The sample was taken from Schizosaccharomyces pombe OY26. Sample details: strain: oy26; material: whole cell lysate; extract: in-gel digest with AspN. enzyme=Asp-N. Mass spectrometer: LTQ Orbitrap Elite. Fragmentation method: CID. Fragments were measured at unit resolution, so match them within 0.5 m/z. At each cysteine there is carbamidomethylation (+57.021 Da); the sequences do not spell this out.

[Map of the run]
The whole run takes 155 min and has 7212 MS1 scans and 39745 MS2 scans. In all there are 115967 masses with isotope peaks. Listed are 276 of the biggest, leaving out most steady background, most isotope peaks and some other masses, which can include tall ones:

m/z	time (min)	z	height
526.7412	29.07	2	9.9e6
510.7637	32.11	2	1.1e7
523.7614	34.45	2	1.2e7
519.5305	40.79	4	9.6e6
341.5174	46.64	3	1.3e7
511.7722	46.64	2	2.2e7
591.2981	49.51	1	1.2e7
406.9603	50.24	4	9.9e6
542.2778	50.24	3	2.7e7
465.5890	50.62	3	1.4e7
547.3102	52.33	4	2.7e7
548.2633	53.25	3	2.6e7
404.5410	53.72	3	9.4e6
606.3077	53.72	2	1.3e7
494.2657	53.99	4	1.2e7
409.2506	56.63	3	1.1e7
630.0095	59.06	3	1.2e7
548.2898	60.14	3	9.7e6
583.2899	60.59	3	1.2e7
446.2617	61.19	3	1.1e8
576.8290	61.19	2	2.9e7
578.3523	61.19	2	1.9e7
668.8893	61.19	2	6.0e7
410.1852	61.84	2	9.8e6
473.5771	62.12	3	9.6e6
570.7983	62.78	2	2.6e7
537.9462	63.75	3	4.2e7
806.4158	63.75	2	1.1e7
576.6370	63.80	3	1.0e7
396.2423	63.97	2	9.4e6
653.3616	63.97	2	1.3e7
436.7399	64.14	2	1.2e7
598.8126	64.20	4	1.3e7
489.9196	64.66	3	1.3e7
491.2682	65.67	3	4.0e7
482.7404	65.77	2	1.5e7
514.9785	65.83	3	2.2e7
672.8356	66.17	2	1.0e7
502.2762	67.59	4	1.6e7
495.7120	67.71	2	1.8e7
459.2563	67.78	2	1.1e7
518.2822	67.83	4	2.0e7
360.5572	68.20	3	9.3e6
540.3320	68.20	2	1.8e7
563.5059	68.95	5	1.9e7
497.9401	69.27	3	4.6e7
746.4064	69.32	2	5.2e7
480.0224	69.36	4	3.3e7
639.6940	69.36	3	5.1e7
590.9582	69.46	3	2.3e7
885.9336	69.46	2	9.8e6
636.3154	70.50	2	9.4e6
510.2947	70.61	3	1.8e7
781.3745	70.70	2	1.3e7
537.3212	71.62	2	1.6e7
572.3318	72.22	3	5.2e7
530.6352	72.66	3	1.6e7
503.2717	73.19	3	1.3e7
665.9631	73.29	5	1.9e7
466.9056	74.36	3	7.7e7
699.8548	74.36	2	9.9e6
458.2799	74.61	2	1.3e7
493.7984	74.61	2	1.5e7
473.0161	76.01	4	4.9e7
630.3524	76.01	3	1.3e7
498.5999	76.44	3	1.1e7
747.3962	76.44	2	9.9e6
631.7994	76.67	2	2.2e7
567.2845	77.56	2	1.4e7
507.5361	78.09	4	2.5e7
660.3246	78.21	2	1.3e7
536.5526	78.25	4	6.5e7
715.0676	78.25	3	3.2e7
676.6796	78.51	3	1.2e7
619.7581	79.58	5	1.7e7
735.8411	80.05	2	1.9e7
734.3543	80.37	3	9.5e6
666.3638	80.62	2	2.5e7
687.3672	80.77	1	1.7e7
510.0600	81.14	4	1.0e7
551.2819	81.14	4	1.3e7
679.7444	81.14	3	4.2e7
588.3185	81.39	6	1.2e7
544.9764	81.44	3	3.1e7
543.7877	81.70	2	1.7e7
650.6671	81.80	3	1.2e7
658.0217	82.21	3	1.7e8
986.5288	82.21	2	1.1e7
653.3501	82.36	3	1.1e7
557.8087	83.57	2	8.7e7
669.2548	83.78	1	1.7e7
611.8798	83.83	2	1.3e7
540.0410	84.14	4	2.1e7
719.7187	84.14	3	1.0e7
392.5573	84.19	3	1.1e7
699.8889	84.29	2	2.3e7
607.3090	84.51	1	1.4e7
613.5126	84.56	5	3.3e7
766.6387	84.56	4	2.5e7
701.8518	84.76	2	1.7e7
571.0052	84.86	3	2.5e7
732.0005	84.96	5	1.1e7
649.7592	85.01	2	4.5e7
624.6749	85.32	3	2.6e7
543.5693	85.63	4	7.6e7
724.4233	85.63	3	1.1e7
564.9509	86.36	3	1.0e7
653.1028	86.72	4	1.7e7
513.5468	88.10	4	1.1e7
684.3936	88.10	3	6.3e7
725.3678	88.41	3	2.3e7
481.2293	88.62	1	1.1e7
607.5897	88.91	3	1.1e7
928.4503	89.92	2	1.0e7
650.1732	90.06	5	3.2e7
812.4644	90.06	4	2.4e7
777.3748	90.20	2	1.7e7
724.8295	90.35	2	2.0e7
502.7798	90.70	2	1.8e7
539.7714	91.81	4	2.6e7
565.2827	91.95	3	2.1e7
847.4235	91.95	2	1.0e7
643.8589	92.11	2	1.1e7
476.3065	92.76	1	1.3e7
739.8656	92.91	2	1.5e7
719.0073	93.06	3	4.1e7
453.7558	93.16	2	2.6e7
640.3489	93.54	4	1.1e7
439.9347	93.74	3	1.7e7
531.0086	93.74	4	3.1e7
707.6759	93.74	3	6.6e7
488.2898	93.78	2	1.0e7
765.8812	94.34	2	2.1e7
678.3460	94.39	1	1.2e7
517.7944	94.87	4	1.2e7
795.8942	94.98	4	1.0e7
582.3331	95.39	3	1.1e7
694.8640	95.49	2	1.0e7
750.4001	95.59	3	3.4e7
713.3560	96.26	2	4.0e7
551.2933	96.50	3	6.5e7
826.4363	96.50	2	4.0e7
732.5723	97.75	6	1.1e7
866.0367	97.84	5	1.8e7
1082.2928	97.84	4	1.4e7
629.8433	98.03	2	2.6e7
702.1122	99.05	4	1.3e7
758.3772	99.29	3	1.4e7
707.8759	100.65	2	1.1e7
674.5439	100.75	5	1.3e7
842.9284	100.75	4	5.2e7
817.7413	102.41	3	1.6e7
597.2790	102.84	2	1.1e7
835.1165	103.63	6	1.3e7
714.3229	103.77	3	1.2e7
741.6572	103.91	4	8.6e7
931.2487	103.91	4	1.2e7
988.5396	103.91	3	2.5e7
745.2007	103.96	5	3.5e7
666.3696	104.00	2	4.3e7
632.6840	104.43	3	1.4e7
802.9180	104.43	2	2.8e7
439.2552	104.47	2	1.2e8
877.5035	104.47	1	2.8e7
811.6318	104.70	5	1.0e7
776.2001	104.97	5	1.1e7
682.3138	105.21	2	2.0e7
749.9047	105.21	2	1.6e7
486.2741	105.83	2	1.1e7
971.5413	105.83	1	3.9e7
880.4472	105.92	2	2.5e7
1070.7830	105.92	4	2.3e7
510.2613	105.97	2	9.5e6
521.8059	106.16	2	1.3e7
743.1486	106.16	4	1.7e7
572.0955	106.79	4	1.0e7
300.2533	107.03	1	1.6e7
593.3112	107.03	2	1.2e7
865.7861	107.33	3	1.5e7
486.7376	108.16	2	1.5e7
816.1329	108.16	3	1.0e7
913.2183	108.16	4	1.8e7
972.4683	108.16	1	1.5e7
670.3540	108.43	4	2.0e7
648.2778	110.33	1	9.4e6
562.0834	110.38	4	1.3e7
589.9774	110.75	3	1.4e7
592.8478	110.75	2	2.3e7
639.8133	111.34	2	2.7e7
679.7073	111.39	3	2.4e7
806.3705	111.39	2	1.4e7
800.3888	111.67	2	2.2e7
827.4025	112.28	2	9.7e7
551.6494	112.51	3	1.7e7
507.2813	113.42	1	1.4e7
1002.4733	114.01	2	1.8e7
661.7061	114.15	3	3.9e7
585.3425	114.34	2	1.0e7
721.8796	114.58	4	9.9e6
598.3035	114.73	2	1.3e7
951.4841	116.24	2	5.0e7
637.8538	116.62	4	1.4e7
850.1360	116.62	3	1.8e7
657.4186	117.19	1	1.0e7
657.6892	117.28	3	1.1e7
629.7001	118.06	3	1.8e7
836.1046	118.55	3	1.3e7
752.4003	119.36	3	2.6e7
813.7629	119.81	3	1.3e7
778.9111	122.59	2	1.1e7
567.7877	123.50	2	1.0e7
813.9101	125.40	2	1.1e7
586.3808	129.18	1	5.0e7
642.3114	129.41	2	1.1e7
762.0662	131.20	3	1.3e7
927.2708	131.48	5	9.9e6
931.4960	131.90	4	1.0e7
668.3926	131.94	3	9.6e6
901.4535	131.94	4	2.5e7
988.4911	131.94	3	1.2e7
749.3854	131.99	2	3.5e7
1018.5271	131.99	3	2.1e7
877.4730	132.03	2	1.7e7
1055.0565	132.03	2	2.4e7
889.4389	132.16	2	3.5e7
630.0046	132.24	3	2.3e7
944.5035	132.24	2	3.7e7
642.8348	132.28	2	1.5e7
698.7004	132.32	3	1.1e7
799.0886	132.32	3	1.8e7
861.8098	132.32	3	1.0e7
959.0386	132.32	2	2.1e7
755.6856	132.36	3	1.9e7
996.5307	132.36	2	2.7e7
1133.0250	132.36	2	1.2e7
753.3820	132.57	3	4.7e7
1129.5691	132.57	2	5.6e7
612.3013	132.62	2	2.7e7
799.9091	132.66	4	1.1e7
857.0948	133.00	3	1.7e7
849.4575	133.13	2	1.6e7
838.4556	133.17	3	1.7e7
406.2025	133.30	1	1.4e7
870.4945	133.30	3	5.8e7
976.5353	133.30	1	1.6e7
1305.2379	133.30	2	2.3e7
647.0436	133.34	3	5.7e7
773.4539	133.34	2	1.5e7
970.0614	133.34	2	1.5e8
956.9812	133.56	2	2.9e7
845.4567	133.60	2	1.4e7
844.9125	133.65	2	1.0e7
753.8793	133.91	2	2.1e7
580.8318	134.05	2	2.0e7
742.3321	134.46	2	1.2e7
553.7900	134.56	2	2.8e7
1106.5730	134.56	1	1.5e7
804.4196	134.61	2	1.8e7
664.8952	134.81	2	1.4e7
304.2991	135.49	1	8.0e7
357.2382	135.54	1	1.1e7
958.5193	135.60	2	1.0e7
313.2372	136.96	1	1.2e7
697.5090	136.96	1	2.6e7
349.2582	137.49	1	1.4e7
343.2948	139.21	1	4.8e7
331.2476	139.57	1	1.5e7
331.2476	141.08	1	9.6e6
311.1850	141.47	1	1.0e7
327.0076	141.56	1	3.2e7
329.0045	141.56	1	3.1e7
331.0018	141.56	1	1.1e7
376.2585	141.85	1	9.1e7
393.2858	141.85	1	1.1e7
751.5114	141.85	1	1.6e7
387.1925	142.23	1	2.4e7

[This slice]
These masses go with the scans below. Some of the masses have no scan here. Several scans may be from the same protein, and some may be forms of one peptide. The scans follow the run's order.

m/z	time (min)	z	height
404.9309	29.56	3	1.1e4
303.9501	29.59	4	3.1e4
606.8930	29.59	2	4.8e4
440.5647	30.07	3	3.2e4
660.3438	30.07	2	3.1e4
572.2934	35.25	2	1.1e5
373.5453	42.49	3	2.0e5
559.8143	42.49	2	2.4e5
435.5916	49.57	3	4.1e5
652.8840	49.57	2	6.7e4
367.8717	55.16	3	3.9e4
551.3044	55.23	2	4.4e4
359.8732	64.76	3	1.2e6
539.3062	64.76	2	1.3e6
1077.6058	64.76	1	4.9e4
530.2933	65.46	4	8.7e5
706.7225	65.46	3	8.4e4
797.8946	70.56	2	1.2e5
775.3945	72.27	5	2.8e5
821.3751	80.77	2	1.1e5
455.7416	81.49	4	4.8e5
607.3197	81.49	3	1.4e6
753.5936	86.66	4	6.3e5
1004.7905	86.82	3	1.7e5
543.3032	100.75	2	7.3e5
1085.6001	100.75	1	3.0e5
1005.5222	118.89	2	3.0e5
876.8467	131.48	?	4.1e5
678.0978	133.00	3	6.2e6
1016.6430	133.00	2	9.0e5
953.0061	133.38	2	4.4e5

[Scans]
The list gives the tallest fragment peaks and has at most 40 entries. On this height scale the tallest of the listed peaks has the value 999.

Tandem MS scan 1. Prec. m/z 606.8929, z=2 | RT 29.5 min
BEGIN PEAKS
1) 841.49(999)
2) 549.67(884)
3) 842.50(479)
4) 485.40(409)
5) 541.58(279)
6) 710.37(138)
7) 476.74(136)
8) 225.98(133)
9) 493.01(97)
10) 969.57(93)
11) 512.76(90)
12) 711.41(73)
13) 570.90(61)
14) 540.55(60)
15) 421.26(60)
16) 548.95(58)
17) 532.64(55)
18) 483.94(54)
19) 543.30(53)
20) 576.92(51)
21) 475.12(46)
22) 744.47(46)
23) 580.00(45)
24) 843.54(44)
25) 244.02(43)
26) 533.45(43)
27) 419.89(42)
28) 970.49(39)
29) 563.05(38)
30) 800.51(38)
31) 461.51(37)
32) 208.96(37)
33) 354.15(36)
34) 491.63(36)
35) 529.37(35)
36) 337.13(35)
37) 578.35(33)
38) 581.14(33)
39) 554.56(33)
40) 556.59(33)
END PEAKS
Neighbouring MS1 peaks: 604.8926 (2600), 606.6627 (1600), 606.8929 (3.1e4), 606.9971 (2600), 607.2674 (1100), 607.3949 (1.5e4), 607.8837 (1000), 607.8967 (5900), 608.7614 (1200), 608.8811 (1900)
Candidates, best first:
1) DKKPSKRIKL 99%
From: Ribosome biogenesis protein nsa1 (nsa1, O94698)
Peak annotations:
b2-H2O+	225.98
b2+	244.02
b3-H2O+	354.15
y8++	485.40
y4+	529.37
b9++	541.58
y9++	549.67
y6+	744.47
y7+	841.49
y7+ iso1	842.50
y8+	969.57
y8+ iso1	970.49

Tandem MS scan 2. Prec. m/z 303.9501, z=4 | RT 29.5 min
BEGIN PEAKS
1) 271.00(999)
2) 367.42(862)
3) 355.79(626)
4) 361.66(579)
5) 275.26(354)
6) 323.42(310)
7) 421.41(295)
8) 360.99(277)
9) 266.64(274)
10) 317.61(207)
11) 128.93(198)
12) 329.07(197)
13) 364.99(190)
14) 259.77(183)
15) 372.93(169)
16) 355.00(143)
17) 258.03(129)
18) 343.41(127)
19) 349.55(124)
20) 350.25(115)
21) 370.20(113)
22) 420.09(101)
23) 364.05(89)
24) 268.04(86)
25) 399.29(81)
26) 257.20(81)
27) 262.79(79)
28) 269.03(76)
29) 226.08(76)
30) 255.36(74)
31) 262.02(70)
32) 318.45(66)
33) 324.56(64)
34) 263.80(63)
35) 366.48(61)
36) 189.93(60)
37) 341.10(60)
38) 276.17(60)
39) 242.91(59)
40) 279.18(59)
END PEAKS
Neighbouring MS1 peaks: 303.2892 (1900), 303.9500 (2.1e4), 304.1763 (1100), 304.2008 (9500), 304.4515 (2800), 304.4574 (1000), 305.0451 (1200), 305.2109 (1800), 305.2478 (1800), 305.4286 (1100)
Candidates, best first:
1) DKKPSKRIKL 75%
2) KDIKSPKRLK 20%
From: Ribosome biogenesis protein nsa1 (nsa1, O94698), if the peptide is right
Peak annotations (first sequence):
b9+++	361.66
y6++	372.93

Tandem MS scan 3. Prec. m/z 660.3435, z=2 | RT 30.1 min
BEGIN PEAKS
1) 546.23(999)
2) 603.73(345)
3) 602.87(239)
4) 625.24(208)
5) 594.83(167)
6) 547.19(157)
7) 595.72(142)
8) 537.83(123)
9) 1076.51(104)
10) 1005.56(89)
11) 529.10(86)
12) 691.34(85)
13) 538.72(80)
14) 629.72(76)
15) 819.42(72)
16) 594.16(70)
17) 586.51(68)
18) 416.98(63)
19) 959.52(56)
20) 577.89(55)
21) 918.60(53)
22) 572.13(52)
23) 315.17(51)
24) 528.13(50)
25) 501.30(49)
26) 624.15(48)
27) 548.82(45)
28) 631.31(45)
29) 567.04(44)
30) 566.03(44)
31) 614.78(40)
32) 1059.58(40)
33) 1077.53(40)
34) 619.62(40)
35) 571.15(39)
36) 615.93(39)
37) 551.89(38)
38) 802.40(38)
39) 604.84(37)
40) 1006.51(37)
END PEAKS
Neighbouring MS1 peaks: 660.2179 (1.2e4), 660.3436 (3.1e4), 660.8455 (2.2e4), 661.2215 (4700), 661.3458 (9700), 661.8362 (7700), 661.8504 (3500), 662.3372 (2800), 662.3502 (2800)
Candidates, best first:
1) DKASVKKSDDNL 99%
From: ADP-ribosylation factor GTPase-activating protein glo3 (glo3, Q10367)
Peak annotations:
b3+	315.17
b5+	501.30
b10++	537.83
y5-NH3+	546.23
y5-NH3+ iso1	547.19
b11++	594.83
y11++	602.87
y6+	691.34
y7-NH3+	802.40
y7+	819.42
y8+	918.60
b9+	959.52
y9+	1005.56
y9+ iso1	1006.51
y10-NH3+	1059.58
y10+	1076.51
y10+ iso1	1077.53

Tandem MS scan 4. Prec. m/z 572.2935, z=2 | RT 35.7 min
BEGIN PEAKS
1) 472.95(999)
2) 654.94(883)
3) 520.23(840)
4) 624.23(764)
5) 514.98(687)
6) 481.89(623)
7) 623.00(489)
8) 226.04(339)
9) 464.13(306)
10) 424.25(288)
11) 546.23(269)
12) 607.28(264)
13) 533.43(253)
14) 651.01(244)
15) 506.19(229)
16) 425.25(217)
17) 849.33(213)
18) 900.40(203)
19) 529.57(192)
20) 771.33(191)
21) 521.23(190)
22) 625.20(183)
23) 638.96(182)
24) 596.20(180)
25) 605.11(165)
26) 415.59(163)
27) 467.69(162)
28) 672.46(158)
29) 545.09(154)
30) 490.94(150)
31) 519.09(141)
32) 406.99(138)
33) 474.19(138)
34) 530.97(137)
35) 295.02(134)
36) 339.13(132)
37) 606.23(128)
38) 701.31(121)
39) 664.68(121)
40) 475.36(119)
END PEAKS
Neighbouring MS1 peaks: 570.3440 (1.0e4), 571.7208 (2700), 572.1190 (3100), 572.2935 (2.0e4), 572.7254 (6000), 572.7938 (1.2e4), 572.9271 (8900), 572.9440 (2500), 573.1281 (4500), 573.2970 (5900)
Candidates, best first:
1) DKENHPKLY 99%
From: Phosphatidylethanolamine N-methyltransferase (cho2, O74787)
Peak annotations:
b2-H2O+	226.04
y2+	295.02
b8++	481.89
y8++	514.98
y4+	520.23
y4+ iso1	521.23
a5+	596.20
b5+	624.23
b5+ iso1	625.20
y6+	771.33
b7+	849.33
y7+	900.40

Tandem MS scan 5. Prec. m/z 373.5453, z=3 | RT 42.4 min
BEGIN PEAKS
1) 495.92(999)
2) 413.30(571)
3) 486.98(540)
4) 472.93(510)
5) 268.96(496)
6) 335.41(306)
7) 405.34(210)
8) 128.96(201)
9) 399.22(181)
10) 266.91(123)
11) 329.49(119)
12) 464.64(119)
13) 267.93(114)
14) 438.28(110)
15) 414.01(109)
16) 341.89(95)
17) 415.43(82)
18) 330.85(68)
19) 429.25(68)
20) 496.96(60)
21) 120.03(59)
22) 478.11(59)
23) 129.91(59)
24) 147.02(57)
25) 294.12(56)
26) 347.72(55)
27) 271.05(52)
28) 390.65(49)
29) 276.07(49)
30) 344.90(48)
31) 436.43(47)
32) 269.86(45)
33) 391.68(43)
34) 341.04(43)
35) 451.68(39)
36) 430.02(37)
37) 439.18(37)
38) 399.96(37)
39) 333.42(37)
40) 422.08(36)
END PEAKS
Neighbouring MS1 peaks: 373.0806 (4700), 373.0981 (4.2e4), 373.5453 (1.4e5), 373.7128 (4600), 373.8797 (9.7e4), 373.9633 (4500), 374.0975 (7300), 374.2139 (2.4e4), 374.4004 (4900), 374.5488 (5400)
Candidates, best first:
1) DRIRFHFK 85%
2) none of these 15%
From: Aspartate--tRNA ligase, cytoplasmic (dps1, O74407)
Peak annotations:
imm. F	120.03
y1-H2O+	128.96
y1+	147.02
y2+	294.12
y7+++	335.41
b5++	344.90
b6++ or y3-H2O+	413.30
b7++	486.98

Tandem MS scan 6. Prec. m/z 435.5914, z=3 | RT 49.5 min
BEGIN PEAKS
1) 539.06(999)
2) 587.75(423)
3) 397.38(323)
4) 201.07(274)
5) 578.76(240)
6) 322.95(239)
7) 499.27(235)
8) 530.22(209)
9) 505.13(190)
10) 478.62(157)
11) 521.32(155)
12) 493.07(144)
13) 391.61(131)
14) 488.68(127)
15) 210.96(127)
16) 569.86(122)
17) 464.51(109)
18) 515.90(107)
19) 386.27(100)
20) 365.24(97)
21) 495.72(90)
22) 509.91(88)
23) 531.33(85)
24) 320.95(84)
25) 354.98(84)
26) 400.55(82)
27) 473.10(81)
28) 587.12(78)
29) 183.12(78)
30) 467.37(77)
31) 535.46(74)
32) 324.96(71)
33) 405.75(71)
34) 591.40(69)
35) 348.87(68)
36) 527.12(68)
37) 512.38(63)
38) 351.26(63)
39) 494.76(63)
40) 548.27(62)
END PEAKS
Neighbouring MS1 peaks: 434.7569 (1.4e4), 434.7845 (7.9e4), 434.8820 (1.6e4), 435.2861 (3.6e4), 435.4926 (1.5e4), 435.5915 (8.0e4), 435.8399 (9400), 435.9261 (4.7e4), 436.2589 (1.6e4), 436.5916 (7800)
Candidates, best first:
1) DLTKKQLISKM 99%
From: Phosphatidylethanolamine N-methyltransferase (cho2, O74787)
Peak annotations:
y3++	183.12
a2+	201.07
b6-H2O++	348.87
y6-H2O++	351.26
y3+	365.24
y10+++	397.38
y8++	488.68
y9++	539.06
b10++	578.76
y5+	591.40

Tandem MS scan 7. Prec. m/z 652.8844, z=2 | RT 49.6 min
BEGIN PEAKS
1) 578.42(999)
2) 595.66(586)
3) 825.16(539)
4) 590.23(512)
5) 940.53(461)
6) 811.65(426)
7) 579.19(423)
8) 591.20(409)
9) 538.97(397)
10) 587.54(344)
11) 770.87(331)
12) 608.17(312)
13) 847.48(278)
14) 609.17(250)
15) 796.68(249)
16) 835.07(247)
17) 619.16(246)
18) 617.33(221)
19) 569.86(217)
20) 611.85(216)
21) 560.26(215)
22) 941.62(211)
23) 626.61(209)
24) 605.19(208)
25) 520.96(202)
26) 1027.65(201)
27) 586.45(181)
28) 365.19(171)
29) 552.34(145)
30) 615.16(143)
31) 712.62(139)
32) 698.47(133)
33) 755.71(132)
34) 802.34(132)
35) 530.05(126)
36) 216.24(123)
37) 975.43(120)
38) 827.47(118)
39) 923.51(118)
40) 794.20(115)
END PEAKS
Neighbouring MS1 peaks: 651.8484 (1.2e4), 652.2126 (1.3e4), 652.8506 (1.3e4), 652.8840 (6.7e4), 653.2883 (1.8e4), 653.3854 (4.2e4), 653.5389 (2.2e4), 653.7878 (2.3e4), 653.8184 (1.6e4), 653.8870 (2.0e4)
The same neutral mass as scan 6, at another charge and at about the same time. The peaks in common include scan 6's b10++, y3+ and y9++.
Candidates, best first:
1) DLTKKQLISKM 99%
From: Phosphatidylethanolamine N-methyltransferase (cho2, O74787)
Peak annotations:
y3+	365.19
y9++	538.97
b10++	578.42
b5+	586.45
y10++	595.66
b7+	827.47
y7+	847.48
b8-NH3+	923.51
b8+	940.53
b8+ iso1	941.62
y8+	975.43
b9+	1027.65

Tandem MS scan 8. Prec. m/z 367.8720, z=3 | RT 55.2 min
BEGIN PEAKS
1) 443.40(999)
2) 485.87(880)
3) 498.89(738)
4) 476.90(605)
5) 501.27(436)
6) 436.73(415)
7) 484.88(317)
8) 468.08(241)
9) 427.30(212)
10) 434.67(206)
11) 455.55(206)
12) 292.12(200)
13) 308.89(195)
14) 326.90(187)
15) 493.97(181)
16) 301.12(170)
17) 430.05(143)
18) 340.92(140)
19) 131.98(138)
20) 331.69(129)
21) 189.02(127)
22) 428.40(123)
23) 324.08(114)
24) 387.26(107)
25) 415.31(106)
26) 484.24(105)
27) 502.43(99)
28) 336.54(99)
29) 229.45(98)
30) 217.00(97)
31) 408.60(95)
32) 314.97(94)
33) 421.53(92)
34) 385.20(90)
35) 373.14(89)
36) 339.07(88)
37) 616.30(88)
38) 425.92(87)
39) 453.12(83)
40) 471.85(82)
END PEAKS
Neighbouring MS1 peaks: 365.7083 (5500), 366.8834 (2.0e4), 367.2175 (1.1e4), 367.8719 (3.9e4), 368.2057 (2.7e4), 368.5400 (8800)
Candidates, best first:
1) DTRLDNRVL 95%
From: Aspartate--tRNA ligase, cytoplasmic (dps1, O74407)
Peak annotations:
y1+	131.98
a2+	189.02
b2+	217.00
b5++	301.12
y5++	308.89
b3+	373.14
y3+	387.26
y7++	443.40
b8-H2O++	476.90
b8++	485.87
y8++	493.97
y4+	501.27
y4+ iso1	502.43
y5+	616.30

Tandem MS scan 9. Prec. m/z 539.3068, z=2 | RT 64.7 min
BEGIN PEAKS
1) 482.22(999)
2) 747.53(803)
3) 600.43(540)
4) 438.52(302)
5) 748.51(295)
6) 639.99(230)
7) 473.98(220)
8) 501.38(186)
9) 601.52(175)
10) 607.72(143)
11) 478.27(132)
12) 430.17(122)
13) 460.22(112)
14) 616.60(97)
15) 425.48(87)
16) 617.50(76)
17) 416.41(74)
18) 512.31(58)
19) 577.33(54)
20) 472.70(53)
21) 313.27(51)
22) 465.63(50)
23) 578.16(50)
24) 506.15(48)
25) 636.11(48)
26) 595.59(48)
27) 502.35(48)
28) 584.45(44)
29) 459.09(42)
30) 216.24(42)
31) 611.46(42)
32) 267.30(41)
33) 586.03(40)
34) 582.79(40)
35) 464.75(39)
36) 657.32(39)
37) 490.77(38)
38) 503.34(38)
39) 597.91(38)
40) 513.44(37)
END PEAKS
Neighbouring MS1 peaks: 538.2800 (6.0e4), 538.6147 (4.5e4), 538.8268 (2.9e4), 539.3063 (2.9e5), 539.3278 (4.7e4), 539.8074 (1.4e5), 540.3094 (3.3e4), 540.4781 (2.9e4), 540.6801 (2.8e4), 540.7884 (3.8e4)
Candidates, best first:
1) DSKFVRVNL 99%
From: Aspartate--tRNA ligase, cytoplasmic (dps1, O74407)
Peak annotations:
b3-H2O+	313.27
y7++	438.52
b4-H2O+	460.22
b8++	473.98
b4+	478.27
y8++	482.22
y4+	501.38
y4+ iso1	502.35
b5+	577.33
y5+	600.43
y5+ iso1	601.52
y6+	747.53
y6+ iso1	748.51

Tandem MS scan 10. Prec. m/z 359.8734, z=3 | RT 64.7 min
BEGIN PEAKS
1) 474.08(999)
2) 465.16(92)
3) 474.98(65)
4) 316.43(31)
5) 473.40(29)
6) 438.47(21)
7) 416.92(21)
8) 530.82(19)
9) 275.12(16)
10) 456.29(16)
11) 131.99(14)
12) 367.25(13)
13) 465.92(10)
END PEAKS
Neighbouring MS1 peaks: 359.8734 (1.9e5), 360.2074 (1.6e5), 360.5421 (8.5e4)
Candidates, best first:
1) DSKFVRVNL 99%
From: Aspartate--tRNA ligase, cytoplasmic (dps1, O74407)
Peak annotations:
b8+++	316.43
b7++	416.92
y7++	438.47
b8-H2O++ or b8-NH3++	465.16
b8++	474.08

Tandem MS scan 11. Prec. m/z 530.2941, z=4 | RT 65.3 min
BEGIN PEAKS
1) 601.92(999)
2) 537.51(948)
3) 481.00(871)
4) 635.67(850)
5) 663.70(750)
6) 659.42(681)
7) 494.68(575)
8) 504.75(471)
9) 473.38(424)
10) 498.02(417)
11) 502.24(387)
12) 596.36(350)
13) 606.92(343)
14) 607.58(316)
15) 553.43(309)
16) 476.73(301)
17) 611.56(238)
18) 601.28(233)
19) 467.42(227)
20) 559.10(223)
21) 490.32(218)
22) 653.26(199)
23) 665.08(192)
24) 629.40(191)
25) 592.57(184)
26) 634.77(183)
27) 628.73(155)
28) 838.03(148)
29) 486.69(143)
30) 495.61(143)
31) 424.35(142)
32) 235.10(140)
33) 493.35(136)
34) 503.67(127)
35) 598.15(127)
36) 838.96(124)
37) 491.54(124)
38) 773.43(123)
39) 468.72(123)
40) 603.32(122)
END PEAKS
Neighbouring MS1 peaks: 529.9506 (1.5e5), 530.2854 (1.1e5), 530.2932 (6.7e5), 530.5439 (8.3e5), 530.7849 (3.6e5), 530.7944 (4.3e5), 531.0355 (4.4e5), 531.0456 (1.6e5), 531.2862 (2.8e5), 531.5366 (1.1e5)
Candidates, best first:
1) (+42.01)-TATKEESQKLLTSLRSQR 99%
From: ADP-ribosylation factor GTPase-activating protein glo3 (glo3, Q10367)
Peak annotations:
y7++	424.35
y8++	481.00
y9++	537.51
y14+++	559.10
y10-H2O++	592.57
y10++	601.28
y16+++	635.67
y5+	659.42
y13++	773.43
y14++	838.03

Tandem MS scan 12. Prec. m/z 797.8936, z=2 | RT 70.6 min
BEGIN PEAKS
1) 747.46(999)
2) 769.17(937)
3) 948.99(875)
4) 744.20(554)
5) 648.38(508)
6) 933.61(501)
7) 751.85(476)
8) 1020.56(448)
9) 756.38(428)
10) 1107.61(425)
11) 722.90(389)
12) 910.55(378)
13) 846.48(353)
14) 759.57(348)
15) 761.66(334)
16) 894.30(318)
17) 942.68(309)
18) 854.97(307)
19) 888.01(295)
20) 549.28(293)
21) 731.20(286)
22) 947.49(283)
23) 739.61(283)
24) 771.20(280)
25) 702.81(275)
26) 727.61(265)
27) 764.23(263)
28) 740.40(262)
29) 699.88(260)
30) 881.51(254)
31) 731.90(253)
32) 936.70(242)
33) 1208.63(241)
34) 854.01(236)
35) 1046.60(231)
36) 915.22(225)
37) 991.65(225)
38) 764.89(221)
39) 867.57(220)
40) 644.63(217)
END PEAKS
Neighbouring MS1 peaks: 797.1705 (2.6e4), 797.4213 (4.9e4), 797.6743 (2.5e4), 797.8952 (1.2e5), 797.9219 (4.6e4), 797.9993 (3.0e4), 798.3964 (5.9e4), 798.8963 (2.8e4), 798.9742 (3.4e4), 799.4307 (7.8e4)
Candidates, best first:
1) DLASTSSSVVVESGEK 99%
From: ADP-ribosylation factor GTPase-activating protein glo3 (glo3, Q10367)
Peak annotations:
y5+	549.28
y6+	648.38
y7+	747.46
y8+	846.48
y9+	933.61
b10+	947.49
y10+	1020.56
b11+	1046.60
y11+	1107.61
y12+	1208.63

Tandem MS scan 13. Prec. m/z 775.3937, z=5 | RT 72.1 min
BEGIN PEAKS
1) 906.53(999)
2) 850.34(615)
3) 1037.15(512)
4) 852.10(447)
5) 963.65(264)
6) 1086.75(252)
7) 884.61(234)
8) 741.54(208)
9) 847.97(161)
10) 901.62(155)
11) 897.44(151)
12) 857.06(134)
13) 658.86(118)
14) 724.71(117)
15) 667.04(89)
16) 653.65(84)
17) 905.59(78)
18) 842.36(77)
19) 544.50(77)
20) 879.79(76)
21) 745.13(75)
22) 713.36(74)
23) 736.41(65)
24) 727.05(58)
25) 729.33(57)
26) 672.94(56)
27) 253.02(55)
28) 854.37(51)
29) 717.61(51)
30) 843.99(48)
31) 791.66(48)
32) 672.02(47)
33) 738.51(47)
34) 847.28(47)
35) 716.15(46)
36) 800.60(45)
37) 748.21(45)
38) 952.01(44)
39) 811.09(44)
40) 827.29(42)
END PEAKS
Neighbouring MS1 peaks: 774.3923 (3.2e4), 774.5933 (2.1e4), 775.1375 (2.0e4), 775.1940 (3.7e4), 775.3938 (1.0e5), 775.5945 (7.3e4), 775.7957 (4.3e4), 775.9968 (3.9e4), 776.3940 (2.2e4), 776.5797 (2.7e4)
Candidates, best first:
1) DHSEPERYGCTPSGKVFLLPKEQEN(+0.98)RRSILETV 30%
2) DHSEPERYGCTPSGKVFLLPKEQ(+0.98)ENRRSILETV 25%
3) DHSEPERYGCTPSGKVFLLPKEQENRRSILETV as its M+1 isotope 20%
4) none of these 25%
From: Phosphatidylethanolamine N-methyltransferase (cho2, O74787), if the peptide is right
Peak annotations (first sequence):
b2+	253.02
b11++	667.04
y18+++	724.71
y22+++	847.97
y14++	850.34
y16++	963.65
y17++	1037.15
y18++	1086.75

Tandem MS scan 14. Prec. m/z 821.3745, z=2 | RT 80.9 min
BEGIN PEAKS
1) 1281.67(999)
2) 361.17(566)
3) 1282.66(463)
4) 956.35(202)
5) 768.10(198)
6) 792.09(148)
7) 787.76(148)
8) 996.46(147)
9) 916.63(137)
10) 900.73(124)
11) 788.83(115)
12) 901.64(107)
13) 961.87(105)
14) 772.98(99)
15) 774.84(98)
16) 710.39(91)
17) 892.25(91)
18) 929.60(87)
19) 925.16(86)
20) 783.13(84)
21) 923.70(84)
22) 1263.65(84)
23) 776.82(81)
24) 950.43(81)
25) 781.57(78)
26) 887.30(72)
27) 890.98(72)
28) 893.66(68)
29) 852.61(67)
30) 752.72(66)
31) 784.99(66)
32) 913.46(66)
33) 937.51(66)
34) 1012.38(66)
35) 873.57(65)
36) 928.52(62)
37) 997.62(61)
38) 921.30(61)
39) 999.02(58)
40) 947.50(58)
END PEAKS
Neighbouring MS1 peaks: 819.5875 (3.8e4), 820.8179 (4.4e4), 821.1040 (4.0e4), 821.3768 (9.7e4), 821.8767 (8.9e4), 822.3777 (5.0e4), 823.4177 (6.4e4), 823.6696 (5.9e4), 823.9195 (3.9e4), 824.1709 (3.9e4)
Candidates, best first:
1) DFGSSKSTSVDAVPNM 60%
2) none of these 40%
From: Phosphatidylethanolamine N-methyltransferase (cho2, O74787), if the peptide is right
Peak annotations:
y3+	361.17
b10+	996.46
b10+ iso1	997.62
b13-H2O+	1263.65
b13+	1281.67
b13+ iso1	1282.66

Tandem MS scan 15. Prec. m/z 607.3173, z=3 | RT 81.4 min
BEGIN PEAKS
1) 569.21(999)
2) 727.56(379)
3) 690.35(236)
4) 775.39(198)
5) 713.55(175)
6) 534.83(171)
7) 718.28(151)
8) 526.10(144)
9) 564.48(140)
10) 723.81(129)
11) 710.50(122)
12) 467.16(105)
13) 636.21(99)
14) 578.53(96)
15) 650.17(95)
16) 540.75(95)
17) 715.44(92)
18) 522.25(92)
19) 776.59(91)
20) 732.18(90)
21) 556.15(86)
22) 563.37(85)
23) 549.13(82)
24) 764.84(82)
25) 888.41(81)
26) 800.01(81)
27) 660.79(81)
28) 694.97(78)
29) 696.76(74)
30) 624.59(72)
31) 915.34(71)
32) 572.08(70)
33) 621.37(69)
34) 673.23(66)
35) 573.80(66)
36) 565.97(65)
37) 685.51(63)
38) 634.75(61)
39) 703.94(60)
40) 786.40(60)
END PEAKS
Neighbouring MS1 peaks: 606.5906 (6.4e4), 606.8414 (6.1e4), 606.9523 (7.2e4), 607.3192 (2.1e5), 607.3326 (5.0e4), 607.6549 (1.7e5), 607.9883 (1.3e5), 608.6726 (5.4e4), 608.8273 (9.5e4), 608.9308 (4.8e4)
Candidates, best first:
1) DRERVFEIGPVFRAE 99%
From: Aspartate--tRNA ligase, cytoplasmic (dps1, O74407)
Peak annotations:
b7++	467.16
y4+	522.25
b13+++	534.83
y14+++	569.21
y10-H2O++	573.80
y5+	621.37
b11++	650.17
y12++	710.50
y6+	718.28
b12++	723.81
b6-NH3+	786.40
y8+	888.41
b7-NH3+	915.34

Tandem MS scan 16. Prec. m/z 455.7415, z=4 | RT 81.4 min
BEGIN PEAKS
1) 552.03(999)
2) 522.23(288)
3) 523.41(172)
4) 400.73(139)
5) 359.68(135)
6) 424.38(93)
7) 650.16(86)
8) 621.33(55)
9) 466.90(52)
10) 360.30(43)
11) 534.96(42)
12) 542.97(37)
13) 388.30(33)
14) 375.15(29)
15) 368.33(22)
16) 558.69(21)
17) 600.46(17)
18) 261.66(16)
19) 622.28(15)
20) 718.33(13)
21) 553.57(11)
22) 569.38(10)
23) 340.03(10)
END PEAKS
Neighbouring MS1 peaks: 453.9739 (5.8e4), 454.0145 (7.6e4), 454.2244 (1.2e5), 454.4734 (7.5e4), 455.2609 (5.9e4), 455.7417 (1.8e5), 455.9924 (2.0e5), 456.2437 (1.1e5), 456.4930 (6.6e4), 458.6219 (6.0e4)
The same neutral mass as scan 15, in a different charge state and at about the same time. Shared peaks include scan 15's b7++, b11++, y4+, y5+ and y6+.
Candidates, best first:
1) DRERVFEIGPVFRAE 99%
From: Aspartate--tRNA ligase, cytoplasmic (dps1, O74407)
Peak annotations:
y6++	359.68
y3+	375.15
y7++	388.30
b10+++	400.73
b7++	466.90
y4+	522.23
b9-H2O++	542.97
b9++	552.03
y5+	621.33
y5+ iso1	622.28
b11++	650.16
y6+	718.33

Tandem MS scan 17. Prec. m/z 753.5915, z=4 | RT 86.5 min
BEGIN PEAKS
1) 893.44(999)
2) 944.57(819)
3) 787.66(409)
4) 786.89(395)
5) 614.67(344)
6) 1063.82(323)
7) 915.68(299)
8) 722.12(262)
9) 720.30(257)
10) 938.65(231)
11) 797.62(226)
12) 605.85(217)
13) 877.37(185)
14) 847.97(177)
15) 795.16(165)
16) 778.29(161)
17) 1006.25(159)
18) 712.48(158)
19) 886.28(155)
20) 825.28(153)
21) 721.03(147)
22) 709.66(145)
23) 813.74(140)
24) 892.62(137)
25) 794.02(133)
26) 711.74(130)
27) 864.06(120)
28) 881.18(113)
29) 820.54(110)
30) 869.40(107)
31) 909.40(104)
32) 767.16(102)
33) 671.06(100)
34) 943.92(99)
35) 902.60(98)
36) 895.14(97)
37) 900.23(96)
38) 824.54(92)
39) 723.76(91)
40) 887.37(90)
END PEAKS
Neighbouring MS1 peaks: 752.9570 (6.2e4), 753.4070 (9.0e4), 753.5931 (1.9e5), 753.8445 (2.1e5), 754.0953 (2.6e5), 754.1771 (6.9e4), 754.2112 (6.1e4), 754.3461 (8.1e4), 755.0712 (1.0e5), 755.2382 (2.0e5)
Candidates, best first:
1) DKYPSSVRPFYTMPDPEDPRYSNSY 99%
From: Aspartate--tRNA ligase, cytoplasmic (dps1, O74407)
Peak annotations:
y10++	614.67
b11++ or b17+++	671.06
y12++	720.30
b13++	786.89
y7-NH3+ or y22+++	869.40
y7+	886.28
y7+ iso1	887.37
b24+++	944.57
b17++	1006.25
b18++	1063.82

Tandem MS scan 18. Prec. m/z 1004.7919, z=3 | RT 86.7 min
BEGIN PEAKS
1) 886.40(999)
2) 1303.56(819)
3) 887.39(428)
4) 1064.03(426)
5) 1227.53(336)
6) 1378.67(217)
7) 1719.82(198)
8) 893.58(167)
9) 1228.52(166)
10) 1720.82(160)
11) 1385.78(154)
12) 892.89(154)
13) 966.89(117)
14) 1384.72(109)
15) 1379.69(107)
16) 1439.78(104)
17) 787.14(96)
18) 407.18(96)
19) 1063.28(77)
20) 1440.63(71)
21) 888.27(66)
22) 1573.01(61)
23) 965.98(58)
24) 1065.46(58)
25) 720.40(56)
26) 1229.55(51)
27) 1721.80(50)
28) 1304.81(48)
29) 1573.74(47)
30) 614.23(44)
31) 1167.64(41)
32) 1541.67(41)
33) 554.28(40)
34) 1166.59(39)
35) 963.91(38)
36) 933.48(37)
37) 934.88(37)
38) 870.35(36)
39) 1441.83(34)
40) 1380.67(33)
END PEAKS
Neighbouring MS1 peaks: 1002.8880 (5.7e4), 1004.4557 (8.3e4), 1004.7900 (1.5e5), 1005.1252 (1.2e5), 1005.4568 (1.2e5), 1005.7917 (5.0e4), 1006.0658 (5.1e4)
Candidates, best first:
1) DKYPSSVRPFYTMPDPEDPRYSNSY as its M+1 isotope 90%
From: Aspartate--tRNA ligase, cytoplasmic (dps1, O74407)
Peak annotations:
b3+	407.18
y10++	614.23
y12++	720.40
b13++	787.14
y7+	886.40
y7+ iso1	887.39
b15++	892.89
b8+	933.48
y19++	1167.64
y10+	1227.53
y10+ iso1	1228.52
y22++	1303.56
y23++	1384.72
y24-H2O++ or y12+	1439.78

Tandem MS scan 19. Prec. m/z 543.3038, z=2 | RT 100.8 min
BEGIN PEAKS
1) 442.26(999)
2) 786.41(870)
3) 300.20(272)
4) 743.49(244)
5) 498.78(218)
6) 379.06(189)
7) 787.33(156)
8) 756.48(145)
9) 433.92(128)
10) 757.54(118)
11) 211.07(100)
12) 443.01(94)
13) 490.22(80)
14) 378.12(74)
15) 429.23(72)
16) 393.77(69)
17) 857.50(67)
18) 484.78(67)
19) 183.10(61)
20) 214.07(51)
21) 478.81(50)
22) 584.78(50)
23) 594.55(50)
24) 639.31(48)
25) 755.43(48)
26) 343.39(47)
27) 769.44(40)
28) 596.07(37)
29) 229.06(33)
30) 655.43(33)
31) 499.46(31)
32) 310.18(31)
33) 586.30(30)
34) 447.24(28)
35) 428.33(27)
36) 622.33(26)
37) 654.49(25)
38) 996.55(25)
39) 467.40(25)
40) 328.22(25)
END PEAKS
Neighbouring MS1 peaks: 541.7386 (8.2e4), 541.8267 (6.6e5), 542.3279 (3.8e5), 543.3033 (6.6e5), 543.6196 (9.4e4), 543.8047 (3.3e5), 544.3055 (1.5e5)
Candidates, best first:
1) (+42.01)-SVNPKAFPLA 99%
From: 13 kDa ribonucleoprotein-associated protein (snu13, O74690)
Peak annotations:
b2-H2O+	211.07
b2+	229.06
y3+	300.20
b8++	442.26
y4+	447.24
y9++	478.81
b9++	498.78
b6-NH3+	622.33
b6+	639.31
y7+	743.49
b7-NH3+	769.44
b7+	786.41
b7+ iso1	787.33
y8+	857.50
b9+	996.55

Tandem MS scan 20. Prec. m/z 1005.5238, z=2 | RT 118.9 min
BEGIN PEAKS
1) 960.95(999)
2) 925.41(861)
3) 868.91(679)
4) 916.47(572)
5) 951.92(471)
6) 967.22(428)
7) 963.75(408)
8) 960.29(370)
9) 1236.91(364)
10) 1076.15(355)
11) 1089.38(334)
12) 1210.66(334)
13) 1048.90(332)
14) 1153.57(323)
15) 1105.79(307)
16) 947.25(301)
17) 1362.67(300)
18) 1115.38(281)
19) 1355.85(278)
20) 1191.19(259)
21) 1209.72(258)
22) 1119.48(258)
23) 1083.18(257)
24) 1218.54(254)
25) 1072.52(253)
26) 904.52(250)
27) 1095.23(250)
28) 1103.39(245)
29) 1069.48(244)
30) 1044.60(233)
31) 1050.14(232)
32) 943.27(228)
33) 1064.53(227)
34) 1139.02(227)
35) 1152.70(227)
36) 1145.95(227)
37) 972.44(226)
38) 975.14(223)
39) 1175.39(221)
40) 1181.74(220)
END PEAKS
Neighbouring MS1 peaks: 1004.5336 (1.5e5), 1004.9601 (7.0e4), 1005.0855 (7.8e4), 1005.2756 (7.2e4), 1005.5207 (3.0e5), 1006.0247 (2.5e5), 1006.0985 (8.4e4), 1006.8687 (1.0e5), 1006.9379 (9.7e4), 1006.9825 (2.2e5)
Candidates, best first:
1) DGFLSQSPQLYKQMLIAA 50%
2) none of these 50%
From: Aspartate--tRNA ligase, cytoplasmic (dps1, O74407), if the peptide is right
Peak annotations:
b9-NH3+	943.27
b9+	960.29
b11-H2O+	1218.54
y12+	1362.67

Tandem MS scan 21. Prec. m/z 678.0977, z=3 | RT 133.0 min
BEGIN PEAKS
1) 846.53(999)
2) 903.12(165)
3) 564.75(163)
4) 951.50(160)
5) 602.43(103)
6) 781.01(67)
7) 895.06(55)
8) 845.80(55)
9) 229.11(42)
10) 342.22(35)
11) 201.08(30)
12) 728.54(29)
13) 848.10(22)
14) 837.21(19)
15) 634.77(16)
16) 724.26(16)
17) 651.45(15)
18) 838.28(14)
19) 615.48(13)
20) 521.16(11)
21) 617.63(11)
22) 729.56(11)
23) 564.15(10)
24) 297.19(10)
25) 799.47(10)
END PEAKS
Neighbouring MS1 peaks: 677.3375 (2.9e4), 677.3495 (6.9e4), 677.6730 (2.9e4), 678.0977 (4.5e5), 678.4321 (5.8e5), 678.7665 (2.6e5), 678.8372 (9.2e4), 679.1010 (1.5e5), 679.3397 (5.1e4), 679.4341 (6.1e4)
Candidates, best first:
1) DLLPQIQAIKLAIEKLLI 90%
From: 13 kDa ribonucleoprotein-associated protein (snu13, O74690)
Peak annotations:
a2+	201.08
b2+	229.11
b3+	342.22
y15+++	564.75
y16+++	602.43
y6+	728.54
y6+ iso1	729.56
y15++	846.53
b17++	951.50

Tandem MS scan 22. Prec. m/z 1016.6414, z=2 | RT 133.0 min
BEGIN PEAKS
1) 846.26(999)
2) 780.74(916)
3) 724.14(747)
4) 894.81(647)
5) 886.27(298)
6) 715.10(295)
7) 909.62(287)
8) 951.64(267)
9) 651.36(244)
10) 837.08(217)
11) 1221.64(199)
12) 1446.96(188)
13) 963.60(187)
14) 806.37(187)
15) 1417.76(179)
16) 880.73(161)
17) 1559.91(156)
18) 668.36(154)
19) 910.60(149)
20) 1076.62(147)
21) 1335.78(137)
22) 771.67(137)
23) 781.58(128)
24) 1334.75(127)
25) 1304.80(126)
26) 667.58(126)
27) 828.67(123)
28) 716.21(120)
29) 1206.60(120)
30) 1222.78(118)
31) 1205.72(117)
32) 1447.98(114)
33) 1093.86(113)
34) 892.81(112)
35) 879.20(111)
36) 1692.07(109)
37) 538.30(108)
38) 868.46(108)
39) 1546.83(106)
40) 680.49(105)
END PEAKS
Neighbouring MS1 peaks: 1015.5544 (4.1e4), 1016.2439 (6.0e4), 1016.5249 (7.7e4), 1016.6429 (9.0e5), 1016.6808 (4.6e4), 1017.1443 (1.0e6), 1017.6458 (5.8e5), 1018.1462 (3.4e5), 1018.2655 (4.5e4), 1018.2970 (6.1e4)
Candidates, best first:
1) DLLPQIQAIKLAIEKLLI 90%
From: 13 kDa ribonucleoprotein-associated protein (snu13, O74690)
Peak annotations:
b6+	680.49
y15++	846.26
b16++	894.81
a11+	1205.72
b12+	1304.80
y12-NH3+	1335.78
b13+	1417.76
b14+	1546.83

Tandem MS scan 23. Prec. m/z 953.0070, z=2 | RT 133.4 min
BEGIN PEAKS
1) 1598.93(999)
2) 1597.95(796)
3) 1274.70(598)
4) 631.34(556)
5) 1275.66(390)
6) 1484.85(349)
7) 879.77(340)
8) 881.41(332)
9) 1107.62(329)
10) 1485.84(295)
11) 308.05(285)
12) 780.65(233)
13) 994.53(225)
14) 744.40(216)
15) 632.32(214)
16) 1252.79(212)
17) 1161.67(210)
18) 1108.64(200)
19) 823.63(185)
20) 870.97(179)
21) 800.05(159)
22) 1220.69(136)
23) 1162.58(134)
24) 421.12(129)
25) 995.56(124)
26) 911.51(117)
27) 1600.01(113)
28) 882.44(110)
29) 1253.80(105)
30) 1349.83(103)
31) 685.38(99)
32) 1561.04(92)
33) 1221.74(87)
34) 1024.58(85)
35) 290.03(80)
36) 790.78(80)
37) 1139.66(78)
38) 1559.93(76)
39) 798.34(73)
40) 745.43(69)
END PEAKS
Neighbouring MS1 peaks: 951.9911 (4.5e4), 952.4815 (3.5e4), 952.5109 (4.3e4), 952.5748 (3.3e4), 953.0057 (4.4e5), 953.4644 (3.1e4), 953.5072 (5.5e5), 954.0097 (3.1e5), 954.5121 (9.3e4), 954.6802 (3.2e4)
Candidates, best first:
1) DTEPIEILLHLPLLCE 99%
From: 13 kDa ribonucleoprotein-associated protein (snu13, O74690)
Peak annotations:
y2-H2O+	290.03
y2+	308.05
y3+	421.12
y5+	631.34
y5+ iso1	632.32
b6+	685.38
y6+	744.40
y6+ iso1	745.43
y13++	780.65
b7+	798.34
b15++	879.77
y7+	881.41
y7+ iso1	882.44
b8+	911.51
y8+	994.53
y8+ iso1	995.56
b9+	1024.58
y9+	1107.62
y9+ iso1	1108.64
b10+	1161.67
b10+ iso1	1162.58
y10+	1220.69
y10+ iso1	1221.74
b11+	1274.70
b11+ iso1	1275.66
y11+	1349.83
b13+	1484.85
b13+ iso1	1485.84
y13+	1559.93
y13+ iso1	1561.04
b14+	1597.95

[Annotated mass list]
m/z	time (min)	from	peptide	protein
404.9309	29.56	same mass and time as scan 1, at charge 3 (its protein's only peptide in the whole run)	DKKPSKRIKL	nsa1 (rests on one peptide)
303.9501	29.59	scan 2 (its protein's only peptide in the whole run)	DKKPSKRIKL (uncertain)	nsa1, if the peptide is right (rests on one peptide)
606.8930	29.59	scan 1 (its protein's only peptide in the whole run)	DKKPSKRIKL	nsa1 (rests on one peptide)
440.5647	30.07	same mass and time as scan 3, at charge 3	DKASVKKSDDNL	glo3
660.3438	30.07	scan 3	DKASVKKSDDNL	glo3
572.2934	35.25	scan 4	DKENHPKLY	cho2
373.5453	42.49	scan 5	DRIRFHFK	dps1
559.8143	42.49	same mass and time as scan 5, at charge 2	DRIRFHFK	dps1
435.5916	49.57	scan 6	DLTKKQLISKM	cho2
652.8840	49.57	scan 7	DLTKKQLISKM	cho2
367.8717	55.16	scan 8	DTRLDNRVL	dps1
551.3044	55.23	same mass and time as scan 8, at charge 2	DTRLDNRVL	dps1
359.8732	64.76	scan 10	DSKFVRVNL	dps1
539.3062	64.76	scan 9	DSKFVRVNL	dps1
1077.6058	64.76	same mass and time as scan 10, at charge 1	DSKFVRVNL	dps1
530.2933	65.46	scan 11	(+42.01)-TATKEESQKLLTSLRSQR	glo3
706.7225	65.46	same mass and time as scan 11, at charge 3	(+42.01)-TATKEESQKLLTSLRSQR	glo3
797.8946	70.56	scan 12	DLASTSSSVVVESGEK	glo3
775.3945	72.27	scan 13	DHSEPERYGCTPSGKVFLLPKEQEN(+0.98)RRSILETV (only a guess)	cho2, if the peptide is right
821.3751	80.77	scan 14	DFGSSKSTSVDAVPNM (uncertain)	cho2, if the peptide is right
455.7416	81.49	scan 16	DRERVFEIGPVFRAE	dps1
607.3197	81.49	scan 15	DRERVFEIGPVFRAE	dps1
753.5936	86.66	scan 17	DKYPSSVRPFYTMPDPEDPRYSNSY	dps1
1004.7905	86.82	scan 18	DKYPSSVRPFYTMPDPEDPRYSNSY as its M+1 isotope	dps1
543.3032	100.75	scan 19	(+42.01)-SVNPKAFPLA	snu13
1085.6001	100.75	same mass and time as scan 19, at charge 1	(+42.01)-SVNPKAFPLA	snu13
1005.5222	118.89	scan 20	DGFLSQSPQLYKQMLIAA (uncertain)	dps1, if the peptide is right
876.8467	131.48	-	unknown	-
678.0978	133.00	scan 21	DLLPQIQAIKLAIEKLLI	snu13
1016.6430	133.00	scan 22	DLLPQIQAIKLAIEKLLI	snu13
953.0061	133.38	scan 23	DTEPIEILLHLPLLCE	snu13

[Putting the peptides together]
- Scans 3, 11 and 12: 3 peptides of ADP-ribosylation factor GTPase-activating protein glo3 (glo3, Q10367). These scans cover residues 2-19, 163-174 and 179-194 of its 483 residues.
- Scans 4, 6 and 7: 2 peptides of Phosphatidylethanolamine N-methyltransferase (cho2, O74787). These scans cover residues 169-188 of its 905 residues. Scans 13 and 14 may belong here too.
- Scans 5, 8, 9, 10, 15, 16, 17 and 18: 5 peptides of Aspartate--tRNA ligase, cytoplasmic (dps1, O74407). These scans cover residues 226-243, 319-333, 401-408 and 470-494 of its 580 residues. Scan 20 may belong here too.
- Scans 19, 21, 22 and 23: 3 peptides of 13 kDa ribonucleoprotein-associated protein (snu13, O74690). These scans cover residues 2-11, 56-71 and 108-125 of its 125 residues.